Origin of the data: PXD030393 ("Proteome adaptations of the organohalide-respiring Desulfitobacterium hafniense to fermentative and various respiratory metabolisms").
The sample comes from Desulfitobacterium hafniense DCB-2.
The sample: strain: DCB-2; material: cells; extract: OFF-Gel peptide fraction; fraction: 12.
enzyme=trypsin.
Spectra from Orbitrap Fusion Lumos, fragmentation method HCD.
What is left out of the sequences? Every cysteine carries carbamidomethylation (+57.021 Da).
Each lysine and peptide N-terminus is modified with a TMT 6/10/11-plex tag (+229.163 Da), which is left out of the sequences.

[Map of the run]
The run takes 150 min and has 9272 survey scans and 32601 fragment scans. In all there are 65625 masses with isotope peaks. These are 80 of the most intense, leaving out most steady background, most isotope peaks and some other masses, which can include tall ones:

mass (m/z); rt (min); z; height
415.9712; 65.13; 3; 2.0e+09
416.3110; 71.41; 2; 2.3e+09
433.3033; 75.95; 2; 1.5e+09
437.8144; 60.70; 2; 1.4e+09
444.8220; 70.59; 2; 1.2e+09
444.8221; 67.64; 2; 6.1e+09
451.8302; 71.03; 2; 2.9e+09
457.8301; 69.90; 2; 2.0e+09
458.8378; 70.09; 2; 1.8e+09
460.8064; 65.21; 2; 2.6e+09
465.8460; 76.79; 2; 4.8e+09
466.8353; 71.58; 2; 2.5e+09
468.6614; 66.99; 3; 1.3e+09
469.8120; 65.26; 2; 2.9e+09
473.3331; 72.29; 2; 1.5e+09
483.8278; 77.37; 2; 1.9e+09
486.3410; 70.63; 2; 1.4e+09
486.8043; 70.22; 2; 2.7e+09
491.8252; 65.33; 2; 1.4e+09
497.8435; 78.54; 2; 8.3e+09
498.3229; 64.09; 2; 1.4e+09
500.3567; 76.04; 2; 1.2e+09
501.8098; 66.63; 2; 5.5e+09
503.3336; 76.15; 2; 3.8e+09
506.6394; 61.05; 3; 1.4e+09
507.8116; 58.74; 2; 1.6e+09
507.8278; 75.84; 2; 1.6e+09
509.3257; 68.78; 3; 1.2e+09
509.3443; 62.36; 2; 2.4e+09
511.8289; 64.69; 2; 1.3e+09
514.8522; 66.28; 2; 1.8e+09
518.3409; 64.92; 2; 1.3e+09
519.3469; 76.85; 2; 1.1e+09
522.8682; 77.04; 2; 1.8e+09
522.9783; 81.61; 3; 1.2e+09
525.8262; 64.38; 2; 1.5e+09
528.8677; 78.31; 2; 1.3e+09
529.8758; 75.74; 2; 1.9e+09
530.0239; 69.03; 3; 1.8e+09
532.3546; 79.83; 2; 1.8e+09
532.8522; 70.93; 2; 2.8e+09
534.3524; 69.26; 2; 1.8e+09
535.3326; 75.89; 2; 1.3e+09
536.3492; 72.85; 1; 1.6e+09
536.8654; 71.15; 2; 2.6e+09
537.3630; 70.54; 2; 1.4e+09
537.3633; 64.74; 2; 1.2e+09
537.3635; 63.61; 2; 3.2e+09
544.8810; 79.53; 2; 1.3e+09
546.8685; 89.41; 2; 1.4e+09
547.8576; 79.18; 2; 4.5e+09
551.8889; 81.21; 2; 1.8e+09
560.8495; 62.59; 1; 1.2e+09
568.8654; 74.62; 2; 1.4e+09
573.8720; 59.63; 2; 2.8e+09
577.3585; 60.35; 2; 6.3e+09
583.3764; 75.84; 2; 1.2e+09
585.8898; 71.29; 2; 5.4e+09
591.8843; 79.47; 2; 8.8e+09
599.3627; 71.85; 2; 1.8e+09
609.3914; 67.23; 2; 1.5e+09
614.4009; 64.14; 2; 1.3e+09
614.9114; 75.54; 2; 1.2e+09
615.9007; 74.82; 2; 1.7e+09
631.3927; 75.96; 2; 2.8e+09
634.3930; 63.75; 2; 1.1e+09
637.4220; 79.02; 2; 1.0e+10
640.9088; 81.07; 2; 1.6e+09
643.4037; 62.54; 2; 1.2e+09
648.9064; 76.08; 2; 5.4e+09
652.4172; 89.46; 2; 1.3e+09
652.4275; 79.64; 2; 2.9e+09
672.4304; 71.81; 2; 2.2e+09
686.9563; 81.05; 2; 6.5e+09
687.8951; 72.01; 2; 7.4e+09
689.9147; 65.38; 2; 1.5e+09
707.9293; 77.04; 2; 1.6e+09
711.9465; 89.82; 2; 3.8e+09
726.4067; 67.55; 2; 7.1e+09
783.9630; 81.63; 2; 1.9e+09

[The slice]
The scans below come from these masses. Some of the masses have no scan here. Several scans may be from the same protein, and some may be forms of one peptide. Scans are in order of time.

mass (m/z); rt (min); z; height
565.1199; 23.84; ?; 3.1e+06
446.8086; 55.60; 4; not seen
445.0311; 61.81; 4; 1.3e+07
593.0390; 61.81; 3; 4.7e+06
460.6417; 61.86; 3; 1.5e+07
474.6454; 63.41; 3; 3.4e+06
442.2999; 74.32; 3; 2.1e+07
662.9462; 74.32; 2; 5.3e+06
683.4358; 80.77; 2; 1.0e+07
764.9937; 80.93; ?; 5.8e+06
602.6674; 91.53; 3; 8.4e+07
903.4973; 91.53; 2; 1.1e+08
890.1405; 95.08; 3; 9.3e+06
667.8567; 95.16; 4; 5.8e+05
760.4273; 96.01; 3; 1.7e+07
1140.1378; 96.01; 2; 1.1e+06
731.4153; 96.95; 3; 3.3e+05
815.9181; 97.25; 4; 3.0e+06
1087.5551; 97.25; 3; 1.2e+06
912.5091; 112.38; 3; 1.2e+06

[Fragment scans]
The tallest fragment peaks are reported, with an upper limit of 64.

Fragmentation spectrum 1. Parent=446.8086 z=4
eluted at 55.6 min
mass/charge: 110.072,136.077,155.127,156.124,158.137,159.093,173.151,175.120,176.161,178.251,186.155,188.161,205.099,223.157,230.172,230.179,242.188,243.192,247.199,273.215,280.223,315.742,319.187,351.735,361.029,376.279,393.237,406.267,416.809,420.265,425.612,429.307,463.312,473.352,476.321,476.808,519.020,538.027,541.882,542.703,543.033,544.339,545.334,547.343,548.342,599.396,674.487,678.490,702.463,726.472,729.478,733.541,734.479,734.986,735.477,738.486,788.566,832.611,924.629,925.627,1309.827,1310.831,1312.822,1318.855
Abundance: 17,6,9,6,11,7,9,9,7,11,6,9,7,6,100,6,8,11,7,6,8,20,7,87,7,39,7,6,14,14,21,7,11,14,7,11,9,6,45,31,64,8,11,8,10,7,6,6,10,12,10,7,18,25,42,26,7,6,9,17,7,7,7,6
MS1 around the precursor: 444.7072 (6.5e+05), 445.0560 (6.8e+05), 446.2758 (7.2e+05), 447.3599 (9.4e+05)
Ions assigned: intact tag 230.172; b2++ 351.735; y5++ 541.882; y1 376.279; immonium H 110.072; y3++ 416.809; b3++ 420.265; y4++ 473.352; b4++ 476.808; b2 702.463; y2 733.541; y6++ 599.396; y3 832.611
Peptide call: KDHLVKK
ID confidence: 99%

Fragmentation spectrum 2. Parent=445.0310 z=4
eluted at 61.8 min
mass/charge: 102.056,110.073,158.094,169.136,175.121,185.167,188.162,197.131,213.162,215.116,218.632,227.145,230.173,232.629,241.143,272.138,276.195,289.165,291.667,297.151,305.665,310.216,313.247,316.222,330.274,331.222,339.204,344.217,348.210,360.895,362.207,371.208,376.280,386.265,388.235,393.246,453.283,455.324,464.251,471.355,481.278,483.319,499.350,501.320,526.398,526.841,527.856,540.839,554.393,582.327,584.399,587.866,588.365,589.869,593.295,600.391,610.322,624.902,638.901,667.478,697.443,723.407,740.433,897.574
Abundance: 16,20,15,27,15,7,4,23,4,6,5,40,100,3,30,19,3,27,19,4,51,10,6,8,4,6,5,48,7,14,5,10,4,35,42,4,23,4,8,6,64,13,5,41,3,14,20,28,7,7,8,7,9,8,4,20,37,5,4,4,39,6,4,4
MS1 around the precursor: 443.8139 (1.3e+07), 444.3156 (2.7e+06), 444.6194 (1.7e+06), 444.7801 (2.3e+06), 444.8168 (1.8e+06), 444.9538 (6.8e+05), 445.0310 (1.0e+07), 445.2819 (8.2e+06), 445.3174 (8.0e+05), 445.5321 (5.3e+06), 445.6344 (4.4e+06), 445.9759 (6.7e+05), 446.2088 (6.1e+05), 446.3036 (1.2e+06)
Ions assigned: intact tag 230.173; b2 481.278; b3++ 305.665; b1 344.217; y4 388.235; y5 501.320; y7 697.443; b3 610.322; b2++ 241.143; b5++ 540.839; int. PV-CO 169.136; y3 289.165; int. PV 197.131; a2 453.283; y8++ 527.856; immonium H 110.073; y6 600.391; y3-NH3 272.138; immonium E 102.056; y1 175.121; y1-NH3 158.094; b5+++ 360.895; int. PVI 310.216; y4-NH3 371.208; a1 316.222; b2-NH3 464.251; y9++ 584.399; a3 582.327; int. VI-CO 185.167; int. KPV 554.393; y2-NH3 215.116; int. IK 471.355; b4 723.407; b4++ 362.207; int. VI 213.162; int. IKPV 667.478; b6+++ 393.246; int. KP 455.324; b3-NH3++ 297.151; b7++ 638.901; b3-NH3 593.295; b2-NH3++ 232.629
Peptide call: NHEIKPVIVGGR
ID confidence: 99%

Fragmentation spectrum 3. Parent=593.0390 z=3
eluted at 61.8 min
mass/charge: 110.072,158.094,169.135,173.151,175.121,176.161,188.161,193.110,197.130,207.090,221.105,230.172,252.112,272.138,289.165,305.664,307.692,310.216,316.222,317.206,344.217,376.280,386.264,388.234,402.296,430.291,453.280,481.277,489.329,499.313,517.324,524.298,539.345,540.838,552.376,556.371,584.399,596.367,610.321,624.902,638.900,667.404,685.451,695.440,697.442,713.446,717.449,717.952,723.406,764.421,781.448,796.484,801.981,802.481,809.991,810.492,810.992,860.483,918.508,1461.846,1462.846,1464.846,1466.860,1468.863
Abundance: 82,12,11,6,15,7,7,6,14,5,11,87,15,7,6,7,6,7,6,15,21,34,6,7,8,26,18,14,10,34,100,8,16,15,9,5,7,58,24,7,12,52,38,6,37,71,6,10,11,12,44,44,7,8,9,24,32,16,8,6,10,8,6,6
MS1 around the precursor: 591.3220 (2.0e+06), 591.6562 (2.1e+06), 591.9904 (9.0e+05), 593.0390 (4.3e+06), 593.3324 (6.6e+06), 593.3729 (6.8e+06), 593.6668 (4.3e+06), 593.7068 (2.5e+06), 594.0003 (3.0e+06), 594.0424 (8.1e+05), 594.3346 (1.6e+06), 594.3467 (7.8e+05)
The same neutral mass as scan 2, at another charge and at about the same time. Shared peaks include scan 2's b4, b5++, b7++, y1, y3, y4, y7 and y9++.
Ions assigned: intact tag 230.172; immonium H 110.072; y7 697.442; b3 610.321; b1 344.217; a2 453.280; b5++ 540.838; y1 175.121; b2 481.277; y1-NH3 158.094; b7++ 638.900; b4 723.406; y11++ 13C 717.952; y4 388.234; int. PVI 310.216; y3-NH3 272.138; y9++ 584.399; b3++ 305.664; a1 316.222; y3 289.165; y11++ 717.449; b8++ 695.440
Peptide call: NHEIKPVIVGGR
ID confidence: 99%

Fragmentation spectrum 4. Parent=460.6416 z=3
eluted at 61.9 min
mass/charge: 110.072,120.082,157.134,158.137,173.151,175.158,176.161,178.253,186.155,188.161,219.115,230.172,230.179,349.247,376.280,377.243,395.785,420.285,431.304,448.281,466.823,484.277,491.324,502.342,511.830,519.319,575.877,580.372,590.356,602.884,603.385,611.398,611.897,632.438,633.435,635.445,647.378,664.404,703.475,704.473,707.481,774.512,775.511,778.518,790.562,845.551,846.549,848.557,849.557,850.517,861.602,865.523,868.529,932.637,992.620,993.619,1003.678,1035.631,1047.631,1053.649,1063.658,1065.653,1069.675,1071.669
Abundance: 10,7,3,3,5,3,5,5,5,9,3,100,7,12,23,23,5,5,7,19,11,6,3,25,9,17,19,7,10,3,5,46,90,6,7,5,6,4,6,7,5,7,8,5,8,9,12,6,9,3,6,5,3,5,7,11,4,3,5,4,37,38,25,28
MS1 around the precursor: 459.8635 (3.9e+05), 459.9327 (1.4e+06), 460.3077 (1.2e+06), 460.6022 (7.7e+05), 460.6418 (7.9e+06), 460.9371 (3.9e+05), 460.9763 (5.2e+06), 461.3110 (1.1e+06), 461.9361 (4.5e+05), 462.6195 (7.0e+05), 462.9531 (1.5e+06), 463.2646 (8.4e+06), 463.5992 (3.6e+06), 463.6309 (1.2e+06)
Ions assigned: intact tag 230.172; y6++ 502.342; b1 377.243; y1 376.280; b2 448.281; b3 519.319; a1 349.247; y5++ 466.823; b4 590.356; y3 790.562; immonium F 120.082; y4++ 431.304; y4 861.602; b5 647.378; y3++ 395.785; y5 932.637; a2 420.285; y6 1003.678; a3 491.324
Peptide call: FAAAGKK
ID confidence: 99%

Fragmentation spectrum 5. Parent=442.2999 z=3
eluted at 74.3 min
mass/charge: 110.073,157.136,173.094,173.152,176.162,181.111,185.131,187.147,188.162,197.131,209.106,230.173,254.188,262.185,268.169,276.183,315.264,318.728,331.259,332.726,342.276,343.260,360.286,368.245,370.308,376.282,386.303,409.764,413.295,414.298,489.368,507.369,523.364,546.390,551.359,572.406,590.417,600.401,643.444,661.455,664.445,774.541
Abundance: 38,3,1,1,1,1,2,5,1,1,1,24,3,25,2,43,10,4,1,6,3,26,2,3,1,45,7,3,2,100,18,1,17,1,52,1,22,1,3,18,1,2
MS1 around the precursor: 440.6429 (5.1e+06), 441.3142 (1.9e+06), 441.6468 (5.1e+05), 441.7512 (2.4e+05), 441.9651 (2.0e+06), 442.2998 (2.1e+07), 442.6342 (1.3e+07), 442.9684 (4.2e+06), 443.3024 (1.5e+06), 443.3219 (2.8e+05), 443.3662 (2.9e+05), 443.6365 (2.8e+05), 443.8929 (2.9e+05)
Ions assigned: b2 414.298; b3 551.359; y1 376.282; b3++ 276.183; immonium H 110.073; b1 343.260; intact tag 230.173; y3 590.417; y2 489.368; y4 661.455; a3 523.364; a1 315.264; a2 386.303; b4++ 332.726; b6-H2O++ 409.764; int. LA-CO 157.136; y4-H2O 643.444; b5++ 368.245; int. LA 185.131; y5 774.541; b4 664.445; y3-H2O 572.406; int. AH 209.106; int. AT 173.094; int. AH-CO 181.111
Peptide call: IAHLATIK
ID confidence: 99%

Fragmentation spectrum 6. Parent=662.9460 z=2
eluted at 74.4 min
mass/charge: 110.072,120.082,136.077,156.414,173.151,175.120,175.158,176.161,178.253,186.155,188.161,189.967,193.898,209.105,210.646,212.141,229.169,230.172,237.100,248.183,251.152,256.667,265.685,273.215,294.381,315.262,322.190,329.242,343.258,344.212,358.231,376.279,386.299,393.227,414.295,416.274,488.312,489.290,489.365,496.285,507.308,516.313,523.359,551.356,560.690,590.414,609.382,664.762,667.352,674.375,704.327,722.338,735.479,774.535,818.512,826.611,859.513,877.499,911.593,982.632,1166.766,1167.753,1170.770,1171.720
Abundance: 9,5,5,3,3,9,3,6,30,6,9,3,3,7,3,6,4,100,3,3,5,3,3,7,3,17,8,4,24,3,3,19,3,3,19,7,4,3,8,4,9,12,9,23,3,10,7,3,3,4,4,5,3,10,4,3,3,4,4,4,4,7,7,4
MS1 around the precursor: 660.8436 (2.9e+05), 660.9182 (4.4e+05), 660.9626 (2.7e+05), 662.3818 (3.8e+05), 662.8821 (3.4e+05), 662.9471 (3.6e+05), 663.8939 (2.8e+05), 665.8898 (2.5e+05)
The same neutral mass as scan 5, in a different charge state and at about the same time. Recurring here: that scan's b1, b2, b3, y1, y2, y3 and y5.
Ions assigned: intact tag 230.172; b1 343.258; b3 551.356; b2 414.295; y1 376.279; a1 315.262; y3 590.414; y5 774.535; a3 523.359; immonium H 110.072; int. AHL 322.190; y2 489.365; b6-H2O 818.512; y7 982.632; y6 911.593; b5 735.479; a2 386.299; int. AHLA 393.227
Peptide call: IAHLATIK
ID confidence: 99%

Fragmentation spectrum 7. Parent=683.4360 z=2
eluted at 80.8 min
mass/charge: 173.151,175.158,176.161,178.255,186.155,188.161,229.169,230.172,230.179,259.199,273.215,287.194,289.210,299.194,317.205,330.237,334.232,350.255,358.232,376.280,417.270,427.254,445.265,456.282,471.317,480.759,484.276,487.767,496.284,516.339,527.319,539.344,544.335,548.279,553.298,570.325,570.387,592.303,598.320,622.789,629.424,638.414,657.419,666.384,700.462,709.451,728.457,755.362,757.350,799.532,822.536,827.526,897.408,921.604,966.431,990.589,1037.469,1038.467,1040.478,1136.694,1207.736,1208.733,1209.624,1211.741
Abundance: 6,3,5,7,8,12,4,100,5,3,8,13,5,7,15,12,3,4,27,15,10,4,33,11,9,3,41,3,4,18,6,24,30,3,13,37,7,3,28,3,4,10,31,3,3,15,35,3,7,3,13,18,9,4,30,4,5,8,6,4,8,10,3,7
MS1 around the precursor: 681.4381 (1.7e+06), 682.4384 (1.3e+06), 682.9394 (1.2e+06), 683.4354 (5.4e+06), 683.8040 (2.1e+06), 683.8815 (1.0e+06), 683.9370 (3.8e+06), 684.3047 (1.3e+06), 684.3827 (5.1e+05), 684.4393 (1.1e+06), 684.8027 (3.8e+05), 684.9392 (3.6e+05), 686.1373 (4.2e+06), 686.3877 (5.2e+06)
Ions assigned: intact tag 230.172; b5 728.457; b2 445.265; b4 657.419; b3 544.335; y2 539.344; a3 516.339; b6 827.526; y4 709.451; b1 317.205; y1 376.280; y5 822.536; y3 638.414; a2 417.270; a1 289.210; b2-H2O 427.254; y6 921.604; a4 629.424; b7 990.589; a5 700.462; a6 799.532
Peptide call: SQVLAVYK
ID confidence: 99%

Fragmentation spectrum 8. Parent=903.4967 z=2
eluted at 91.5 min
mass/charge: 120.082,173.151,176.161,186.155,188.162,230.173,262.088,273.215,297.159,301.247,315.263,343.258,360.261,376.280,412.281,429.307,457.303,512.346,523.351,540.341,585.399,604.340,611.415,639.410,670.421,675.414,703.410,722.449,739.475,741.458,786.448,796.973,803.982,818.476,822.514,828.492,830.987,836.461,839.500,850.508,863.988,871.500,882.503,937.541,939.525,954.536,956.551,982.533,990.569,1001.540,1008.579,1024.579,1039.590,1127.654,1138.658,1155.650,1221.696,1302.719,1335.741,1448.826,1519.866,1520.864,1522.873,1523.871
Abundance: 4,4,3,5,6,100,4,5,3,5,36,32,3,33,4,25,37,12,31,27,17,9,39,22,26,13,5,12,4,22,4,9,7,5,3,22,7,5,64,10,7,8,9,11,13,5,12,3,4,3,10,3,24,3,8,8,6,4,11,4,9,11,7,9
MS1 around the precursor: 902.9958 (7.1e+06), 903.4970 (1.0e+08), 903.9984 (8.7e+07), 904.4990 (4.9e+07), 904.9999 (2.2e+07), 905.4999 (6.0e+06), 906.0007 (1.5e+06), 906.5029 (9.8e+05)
Ions assigned: intact tag 230.173; b2 457.303; a1 315.263; y1 376.280; b1 343.258; y2 523.351; b3-CH4SO 540.341; y3 670.421; a2 429.307; y7-CH4SO 1039.590; b4-CH4SO 639.410; y5 828.492; y4 741.458; a4 675.414; y6-NH3 939.525; y6 956.551; b3 604.340; y8-CH4SO 1138.658; precursor-CH4SO++ 871.500; b4 703.410; b5-CH4SO 786.448; immonium F 120.082; b7-CH4SO 1001.540
Peptide call: INM[Oxidation]VM[Oxidation]QSAFFK
ID confidence: 99%

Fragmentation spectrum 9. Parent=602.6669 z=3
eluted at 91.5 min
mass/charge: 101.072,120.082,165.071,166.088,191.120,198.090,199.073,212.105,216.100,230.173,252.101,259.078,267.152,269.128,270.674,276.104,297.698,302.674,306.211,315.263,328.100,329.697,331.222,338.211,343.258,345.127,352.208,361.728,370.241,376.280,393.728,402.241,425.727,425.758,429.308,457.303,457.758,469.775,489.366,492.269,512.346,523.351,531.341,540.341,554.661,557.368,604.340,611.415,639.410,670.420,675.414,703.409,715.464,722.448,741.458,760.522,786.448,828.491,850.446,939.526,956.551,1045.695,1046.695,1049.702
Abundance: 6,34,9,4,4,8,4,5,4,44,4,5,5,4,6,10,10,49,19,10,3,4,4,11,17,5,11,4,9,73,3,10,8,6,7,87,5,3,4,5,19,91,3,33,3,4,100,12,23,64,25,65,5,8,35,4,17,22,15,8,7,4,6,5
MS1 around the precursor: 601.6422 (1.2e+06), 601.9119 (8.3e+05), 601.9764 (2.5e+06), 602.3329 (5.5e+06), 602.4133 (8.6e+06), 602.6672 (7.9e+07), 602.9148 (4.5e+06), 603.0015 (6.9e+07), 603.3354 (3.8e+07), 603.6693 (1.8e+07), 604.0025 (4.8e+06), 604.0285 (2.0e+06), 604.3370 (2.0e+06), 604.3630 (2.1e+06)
Same neutral mass as scan 8, at another charge and at about the same time. Shared peaks include that scan's b3, b4, y1, y2, y3, y4, y5 and y6.
Ions assigned: b3 604.340; y2 523.351; b2 457.303; y1 376.280; b4 703.409; y3 670.420; intact tag 230.173; y4 741.458; immonium F 120.082; b3-CH4SO 540.341; a4 675.414; b4-CH4SO 639.410; y5 828.491; b1 343.258; b5-CH4SO 786.448; b5 850.446; a1 315.263; int. M[Oxidation]Q 276.104; int. QS-H2O 198.090; y6-NH3 939.526; y6 956.551; a2 429.308; immonium Q 101.072; int. QS 216.100; y6-H2O++ 469.775
Peptide call: INM[Oxidation]VM[Oxidation]QSAFFK
ID confidence: 99%

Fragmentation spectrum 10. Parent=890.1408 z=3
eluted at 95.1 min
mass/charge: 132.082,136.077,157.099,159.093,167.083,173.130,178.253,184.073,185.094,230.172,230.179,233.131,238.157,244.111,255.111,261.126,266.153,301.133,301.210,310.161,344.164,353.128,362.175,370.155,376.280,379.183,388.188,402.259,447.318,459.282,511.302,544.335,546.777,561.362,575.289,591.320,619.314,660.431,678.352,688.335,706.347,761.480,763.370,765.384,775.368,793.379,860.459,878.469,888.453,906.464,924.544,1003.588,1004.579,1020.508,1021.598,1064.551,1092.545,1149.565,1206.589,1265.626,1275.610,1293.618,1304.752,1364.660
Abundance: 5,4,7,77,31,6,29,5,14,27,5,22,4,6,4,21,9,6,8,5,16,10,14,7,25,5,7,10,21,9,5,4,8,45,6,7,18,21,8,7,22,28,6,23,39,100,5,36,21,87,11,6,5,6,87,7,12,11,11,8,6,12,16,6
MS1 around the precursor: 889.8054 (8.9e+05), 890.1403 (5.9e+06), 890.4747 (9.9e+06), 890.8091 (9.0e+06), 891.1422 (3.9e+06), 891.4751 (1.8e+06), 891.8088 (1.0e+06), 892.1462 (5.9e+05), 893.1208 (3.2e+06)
Ions assigned: b6 793.379; y7 1021.598; b7 906.464; immonium W 159.093; y3 561.362; b6-H2O 775.368; a7 878.469; int. PS-H2O 167.083; y5 761.480; intact tag 230.172; y1 376.280; a6 765.384; int. PY-CO 233.131; b5 706.347; int. PY 261.126; y4 660.431; b7-H2O 888.453; y2 447.318; b4 619.314; int. PYT-H2O 344.164; y10 1304.752; int. PYT 362.175; int. PS 185.094; b8 1092.545; b11 1293.618; b10 1206.589; y6 924.544; b9 1149.565; b2 402.259; b3 459.282; b1 301.210; a5 678.352; a11 1265.626; a4 591.320; b5-H2O 688.335; a8 1064.551; int. PS-CO 157.099; int. PYTVN 575.289; int. WGG 301.133; int. WG 244.111; b11-H2O 1275.610; y7-H2O 1003.588; b12 1364.660; y7-NH3 1004.579; y7++ 511.302; immonium Y 136.077; y3-NH3 544.335
Peptide call: ATGCSSIWGGSAPSVPYTVNAK
ID confidence: 99%

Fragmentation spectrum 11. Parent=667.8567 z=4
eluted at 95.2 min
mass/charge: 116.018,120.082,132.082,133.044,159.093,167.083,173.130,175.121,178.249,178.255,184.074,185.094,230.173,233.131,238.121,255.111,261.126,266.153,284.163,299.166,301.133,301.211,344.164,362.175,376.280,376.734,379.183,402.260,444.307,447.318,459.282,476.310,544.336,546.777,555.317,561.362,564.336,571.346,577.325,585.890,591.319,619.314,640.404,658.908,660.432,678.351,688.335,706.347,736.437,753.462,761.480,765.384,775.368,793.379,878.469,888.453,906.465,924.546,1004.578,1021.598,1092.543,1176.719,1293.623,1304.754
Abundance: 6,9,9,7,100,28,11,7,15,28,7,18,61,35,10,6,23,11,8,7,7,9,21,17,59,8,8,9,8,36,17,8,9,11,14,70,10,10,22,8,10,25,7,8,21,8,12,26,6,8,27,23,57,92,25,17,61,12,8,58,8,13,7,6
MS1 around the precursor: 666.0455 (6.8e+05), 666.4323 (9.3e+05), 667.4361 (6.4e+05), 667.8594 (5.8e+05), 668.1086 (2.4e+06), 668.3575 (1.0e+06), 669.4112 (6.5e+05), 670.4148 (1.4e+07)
Same neutral mass as scan 10, at another charge and at about the same time. Shared peaks include scan 10's y1, y2, y3, y4, y5, y6, y7 and y10.
Ions assigned: immonium W 159.093; b6 793.379; y3 561.362; intact tag 230.173; b7 906.465; y1 376.280; y7 1021.598; b6-H2O 775.368; y2 447.318; int. PY-CO 233.131; int. PS-H2O 167.083; y5 761.480; b5 706.347; b4 619.314; a7 878.469; a6 765.384; int. PY 261.126; y4 660.432; int. PYT-H2O 344.164; int. PS 185.094; b7-H2O 888.453; int. PYT 362.175; b3 459.282; b5-H2O 688.335; y6 924.546; int. PSV-H2O 266.153; a4 591.319; b1 301.211; y3-NH3 544.336; b2 402.260; b8 1092.543; int. PSV 284.163; a5 678.351; y7-NH3 1004.578; b11 1293.623; int. WGG 301.133; immonium C(cam) 133.044; y10 1304.754
Peptide call: ATGCSSIWGGSAPSVPYTVNAK
ID confidence: 99%

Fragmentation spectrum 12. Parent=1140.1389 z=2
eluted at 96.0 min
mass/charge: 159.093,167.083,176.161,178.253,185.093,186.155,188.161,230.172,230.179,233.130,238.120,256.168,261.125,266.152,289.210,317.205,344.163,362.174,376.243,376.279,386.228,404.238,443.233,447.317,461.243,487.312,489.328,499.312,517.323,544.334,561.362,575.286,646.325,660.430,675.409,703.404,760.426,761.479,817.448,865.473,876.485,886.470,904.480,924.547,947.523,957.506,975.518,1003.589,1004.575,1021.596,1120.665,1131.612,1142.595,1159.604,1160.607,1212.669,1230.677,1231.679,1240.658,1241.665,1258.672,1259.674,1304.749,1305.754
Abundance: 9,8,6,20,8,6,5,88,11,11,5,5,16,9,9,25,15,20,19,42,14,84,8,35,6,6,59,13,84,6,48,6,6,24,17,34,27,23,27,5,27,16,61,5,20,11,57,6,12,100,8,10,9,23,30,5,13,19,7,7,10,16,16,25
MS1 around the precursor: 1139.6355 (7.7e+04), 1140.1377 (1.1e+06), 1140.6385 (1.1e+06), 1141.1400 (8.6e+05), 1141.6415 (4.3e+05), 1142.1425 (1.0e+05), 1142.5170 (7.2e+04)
Against scan 11, the neutral mass is about 389.13 Da lighter. Shared peaks include that scan's y1, y2, y3, y4, y5, y6, y7 and y10. Shifted by that mass: that scan's b5 to 317.205 (b1 here), b6 to 404.238 (b2 here), b7 to 517.323 (b3 here), b8 to 703.404 (b4 here), b11 to 904.480 (b7 here).
Ions assigned: y7 1021.596; intact tag 230.172; b2 404.238; b3 517.323; b7 904.480; a3 489.328; b8 975.518; y3 561.362; y1 376.279; y2 447.317; b4 703.404; b10 13C 1160.607; b6 817.448; a7 876.485; b5 760.426; b1 317.205; y10 13C 1305.754; y4 660.430; y5 761.479; b10 1159.604; int. PYT 362.174; a8 947.523; a2 376.243; a11 13C 1231.679; a4 675.409; y10 1304.749; int. PY 261.125; b7-H2O 886.470; b11 13C 1259.674; int. PYT-H2O 344.163; b2-H2O 386.228; b3-H2O 499.312; a11 1230.677; y7-NH3 1004.575; int. PY-CO 233.130; b8-H2O 957.506; precursor-NH3++ 1131.612; b11 1258.672; a1 289.210; immonium W 159.093; int. PS-H2O 167.083; int. PS 185.093; y8 1120.665; b11-H2O 13C 1241.665; b11-H2O 1240.658; y3-NH3 544.334; int. PYTVN 575.286; int. PYTVNA 646.325; int. VPYT 461.243; y7-H2O 1003.589; y6 924.547
Peptide call: SSIWGGSAPSVPYTVNAK
ID confidence: 99%

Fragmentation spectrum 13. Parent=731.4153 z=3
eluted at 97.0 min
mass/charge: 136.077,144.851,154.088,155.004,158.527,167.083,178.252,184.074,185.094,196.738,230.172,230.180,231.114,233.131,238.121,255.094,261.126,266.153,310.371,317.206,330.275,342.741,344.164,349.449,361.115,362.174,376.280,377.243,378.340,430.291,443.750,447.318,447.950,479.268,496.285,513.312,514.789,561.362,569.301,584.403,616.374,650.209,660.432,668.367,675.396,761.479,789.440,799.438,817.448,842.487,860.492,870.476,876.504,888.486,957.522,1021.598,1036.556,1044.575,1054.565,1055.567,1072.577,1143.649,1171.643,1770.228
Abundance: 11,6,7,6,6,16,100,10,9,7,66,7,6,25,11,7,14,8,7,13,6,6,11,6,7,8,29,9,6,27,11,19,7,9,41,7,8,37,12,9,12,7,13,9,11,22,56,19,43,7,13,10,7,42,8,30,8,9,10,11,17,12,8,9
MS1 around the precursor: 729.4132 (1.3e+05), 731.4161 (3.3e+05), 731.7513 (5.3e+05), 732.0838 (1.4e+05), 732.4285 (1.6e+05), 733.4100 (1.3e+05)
Against scan 12, this peptide measures about 87.04 Da lighter. Recurring here: scan 12's b1, y1, y2, y3, y4, y5 and y7. Shifted by that mass: scan 12's b3 to 430.291 (b2 here), b4 to 616.374 (b3 here), b7 to 817.448 (b6 here), b8 to 888.486 (b7 here), b10 to 1072.577 (b9 here).
Ions assigned: intact tag 230.172; b6 817.448; b7 888.486; y3 561.362; y7 1021.598; y1 376.280; b2 430.291; y5 761.479; b6-H2O 799.438; y2 447.318; b9 1072.577; y4 660.432; a7 860.492; b1 317.206; b3 616.374; a10 1143.649; immonium Y 136.077; b9-H2O 13C 1055.567; int. PYT-H2O 344.164; b7-H2O 870.476; b9-H2O 1054.565; a9 1044.575; b10 1171.643; int. PYT 362.174
Peptide call: SIWGGSAPSVPYTVNAK
ID confidence: 99%

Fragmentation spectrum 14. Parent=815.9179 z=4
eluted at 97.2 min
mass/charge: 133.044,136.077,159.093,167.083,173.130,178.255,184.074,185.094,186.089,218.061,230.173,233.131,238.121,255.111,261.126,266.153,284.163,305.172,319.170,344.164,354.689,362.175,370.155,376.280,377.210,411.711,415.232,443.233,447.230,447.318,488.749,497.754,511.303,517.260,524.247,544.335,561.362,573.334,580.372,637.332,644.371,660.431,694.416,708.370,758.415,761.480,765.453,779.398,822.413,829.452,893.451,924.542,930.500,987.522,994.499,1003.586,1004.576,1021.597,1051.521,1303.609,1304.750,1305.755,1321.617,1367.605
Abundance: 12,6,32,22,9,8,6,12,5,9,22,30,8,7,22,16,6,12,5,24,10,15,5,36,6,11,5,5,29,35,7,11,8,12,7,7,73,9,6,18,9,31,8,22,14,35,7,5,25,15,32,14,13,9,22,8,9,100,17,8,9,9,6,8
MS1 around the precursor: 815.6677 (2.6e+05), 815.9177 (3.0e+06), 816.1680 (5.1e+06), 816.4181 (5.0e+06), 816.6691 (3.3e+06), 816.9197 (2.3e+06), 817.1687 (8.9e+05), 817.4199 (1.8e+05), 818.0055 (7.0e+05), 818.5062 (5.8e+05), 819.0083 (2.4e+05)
Relative to scan 10, this peptide measures about 592.24 Da heavier. Shared peaks include that scan's y2, y3, y4, y5, y6, y7, y7++ and y10. Shifted by that mass: scan 10's b1 to 893.451 (b6 here), b2 to 994.499 (b7 here), b3 to 1051.521 (b8 here).
Ions assigned: y7 1021.597; y3 561.362; y1 376.280; y2 447.318; y5 761.480; immonium W 159.093; b6 893.451; y4 660.431; int. PY-CO 233.131; int. SVPY 447.230; b5 822.413; int. PYT-H2O 344.164; int. PS-H2O 167.083; b7 994.499; int. PY 261.126; b4 708.370; intact tag 230.173; b3 637.332; b8 1051.521; int. PSV-H2O 266.153; b6-CH4SO 829.452; int. PYT 362.175; y6 924.542; b5-CH4SO 758.415; b7-CH4SO 930.500; int. PS 185.094; immonium C(cam) 133.044; b3-CH4SO 573.334; y10-NH3++ 644.371; y7-NH3 1004.576; b8-CH4SO 987.522; y10 13C 1305.755; y10 1304.750; int. GC 218.061; y7++ 511.303; y7-H2O 1003.586; b11-H2O 1367.605; b2 524.247; y3-NH3 544.335; b11-CH4SO 1321.617; int. PSV 284.163; b1 377.210; immonium Y 136.077; int. AN 186.089
Peptide call: M[Oxidation]M[Oxidation]IANATGCSSIWGGSAPSVPYTVNAK
ID confidence: 99%

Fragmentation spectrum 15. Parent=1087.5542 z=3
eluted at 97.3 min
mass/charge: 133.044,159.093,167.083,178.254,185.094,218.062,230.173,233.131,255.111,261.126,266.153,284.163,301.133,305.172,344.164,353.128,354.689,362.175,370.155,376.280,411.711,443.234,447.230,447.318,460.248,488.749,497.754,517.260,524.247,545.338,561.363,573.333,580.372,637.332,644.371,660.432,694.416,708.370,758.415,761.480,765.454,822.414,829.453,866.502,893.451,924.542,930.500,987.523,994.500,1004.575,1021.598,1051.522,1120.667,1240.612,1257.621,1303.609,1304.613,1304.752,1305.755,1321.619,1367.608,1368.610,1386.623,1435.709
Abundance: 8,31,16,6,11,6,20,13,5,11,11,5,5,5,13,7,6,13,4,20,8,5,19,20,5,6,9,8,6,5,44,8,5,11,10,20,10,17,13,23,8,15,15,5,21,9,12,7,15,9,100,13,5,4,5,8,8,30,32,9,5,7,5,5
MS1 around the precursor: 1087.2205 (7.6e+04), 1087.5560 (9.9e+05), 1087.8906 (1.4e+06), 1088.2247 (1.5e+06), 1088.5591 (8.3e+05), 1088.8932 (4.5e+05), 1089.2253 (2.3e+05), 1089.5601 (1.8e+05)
The same neutral mass as scan 14, in a different charge state and at about the same time. The peaks in common include that scan's y1, y2, y3, y4, y5, y6, y7 and y10.
Ions assigned: y7 1021.598; y3 561.363; y10 13C 1305.755; immonium W 159.093; y10 1304.752; y5 761.480; b6 893.451; y1 376.280; intact tag 230.173; y2 447.318; y4 660.432; int. SVPY 447.230; b4 708.370; int. PS-H2O 167.083; b6-CH4SO 829.453; b5 822.414; b7 994.500; b5-CH4SO 758.415; int. PY-CO 233.131; int. PYT 362.175; int. PYT-H2O 344.164; b8 1051.522; b7-CH4SO 930.500; b3 637.332; int. PSV-H2O 266.153; int. PY 261.126; int. PS 185.094; y10-NH3++ 644.371; y7-NH3 1004.575; b11-CH4SO 1321.619; y6 924.542; immonium C(cam) 133.044; b3-CH4SO 573.333; b8-CH4SO 987.523; b11-H2O 13C 1368.610; int. GC 218.062; b2 524.247; b2-CH4SO 460.248; b11-H2O 1367.608; int. PSV 284.163; int. WGG 301.133; y8 1120.667
Peptide call: M[Oxidation]M[Oxidation]IANATGCSSIWGGSAPSVPYTVNAK
ID confidence: 99%

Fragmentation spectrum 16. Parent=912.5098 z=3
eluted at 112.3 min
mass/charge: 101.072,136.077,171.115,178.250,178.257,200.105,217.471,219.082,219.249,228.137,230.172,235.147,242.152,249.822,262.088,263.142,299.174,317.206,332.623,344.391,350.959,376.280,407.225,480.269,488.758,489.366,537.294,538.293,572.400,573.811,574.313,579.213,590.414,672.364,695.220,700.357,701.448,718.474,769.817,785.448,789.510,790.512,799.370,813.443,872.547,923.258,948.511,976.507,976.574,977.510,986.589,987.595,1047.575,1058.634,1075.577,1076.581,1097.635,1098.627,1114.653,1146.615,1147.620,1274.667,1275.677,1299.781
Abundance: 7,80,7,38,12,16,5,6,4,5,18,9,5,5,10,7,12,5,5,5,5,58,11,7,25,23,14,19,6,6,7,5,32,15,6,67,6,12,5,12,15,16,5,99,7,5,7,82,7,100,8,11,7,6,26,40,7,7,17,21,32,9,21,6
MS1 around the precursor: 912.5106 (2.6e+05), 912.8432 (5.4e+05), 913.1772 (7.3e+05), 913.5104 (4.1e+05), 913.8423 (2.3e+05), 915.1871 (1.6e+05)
Ions assigned: b6 13C 977.510; b5 813.443; b6 976.507; immonium Y 136.077; b4 700.357; y1 376.280; y3 590.414; b7 1075.577; y2 489.366; b8 1146.615; intact tag 230.172; y9-CH4SO 1114.653; int. AQ 200.105; a4 672.364; y5 789.510; b3 537.294; y4 718.474; a5 785.448; int. VAQ 299.174; int. NM[Oxidation] 262.088; int. YV-CO 235.147; b9 1274.667; y7-CH4SO 986.589; int. YV 263.142; a6 948.511; y6-CH4SO 872.547; b2 480.269; int. VA 171.115; immonium Q 101.072; a7 1047.575; y4-NH3 701.448; int. M[Oxidation]A 219.082; y3-H2O 572.400; b1 317.206; int. QV 228.137; int. ALG 242.152
Peptide call: SYGYIYVAQVALGANM[Oxidation]AQTIK
ID confidence: 99%

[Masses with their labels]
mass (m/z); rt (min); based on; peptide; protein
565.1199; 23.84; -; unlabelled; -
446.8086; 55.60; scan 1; KDHLVKK; Pyruvate:ferredoxin oxidoreductase (B8FY18)
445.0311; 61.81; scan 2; NHEIKPVIVGGR; Pyruvate:ferredoxin oxidoreductase (B8FY18)
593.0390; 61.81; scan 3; NHEIKPVIVGGR; Pyruvate:ferredoxin oxidoreductase (B8FY18)
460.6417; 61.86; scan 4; FAAAGKK; Pyruvate:ferredoxin oxidoreductase (B8FY18)
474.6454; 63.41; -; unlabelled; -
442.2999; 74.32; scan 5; IAHLATIK; Pyruvate:ferredoxin oxidoreductase (B8FY18)
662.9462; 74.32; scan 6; IAHLATIK; Pyruvate:ferredoxin oxidoreductase (B8FY18)
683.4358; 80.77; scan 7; SQVLAVYK; Pyruvate:ferredoxin oxidoreductase (B8FY18)
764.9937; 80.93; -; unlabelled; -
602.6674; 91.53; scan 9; INM[Oxidation]VM[Oxidation]QSAFFK; Pyruvate:ferredoxin oxidoreductase (B8FY18)
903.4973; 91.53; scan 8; INM[Oxidation]VM[Oxidation]QSAFFK; Pyruvate:ferredoxin oxidoreductase (B8FY18)
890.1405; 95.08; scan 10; ATGCSSIWGGSAPSVPYTVNAK; Pyruvate:ferredoxin oxidoreductase (B8FY18)
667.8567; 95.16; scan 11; ATGCSSIWGGSAPSVPYTVNAK; Pyruvate:ferredoxin oxidoreductase (B8FY18)
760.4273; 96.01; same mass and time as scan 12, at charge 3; SSIWGGSAPSVPYTVNAK; Pyruvate:ferredoxin oxidoreductase (B8FY18)
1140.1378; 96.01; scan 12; SSIWGGSAPSVPYTVNAK; Pyruvate:ferredoxin oxidoreductase (B8FY18)
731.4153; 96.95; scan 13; SIWGGSAPSVPYTVNAK; Pyruvate:ferredoxin oxidoreductase (B8FY18)
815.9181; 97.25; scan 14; M[Oxidation]M[Oxidation]IANATGCSSIWGGSAPSVPYTVNAK; Pyruvate:ferredoxin oxidoreductase (B8FY18)
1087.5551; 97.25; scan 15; M[Oxidation]M[Oxidation]IANATGCSSIWGGSAPSVPYTVNAK; Pyruvate:ferredoxin oxidoreductase (B8FY18)
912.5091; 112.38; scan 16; SYGYIYVAQVALGANM[Oxidation]AQTIK; Pyruvate:ferredoxin oxidoreductase (B8FY18)

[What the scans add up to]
- Scans 1, 2, 3, 4, 5, 6, 7, 8, 9, 10, 11, 12, 13, 14, 15 and 16: 11 peptides of Pyruvate:ferredoxin oxidoreductase (Dhaf_0054, B8FY18). These scans cover residues 154-161, 349-360, 371-378, 556-566, 834-860, 953-959, 1017-1023 and 1035-1055 of its 1176 residues.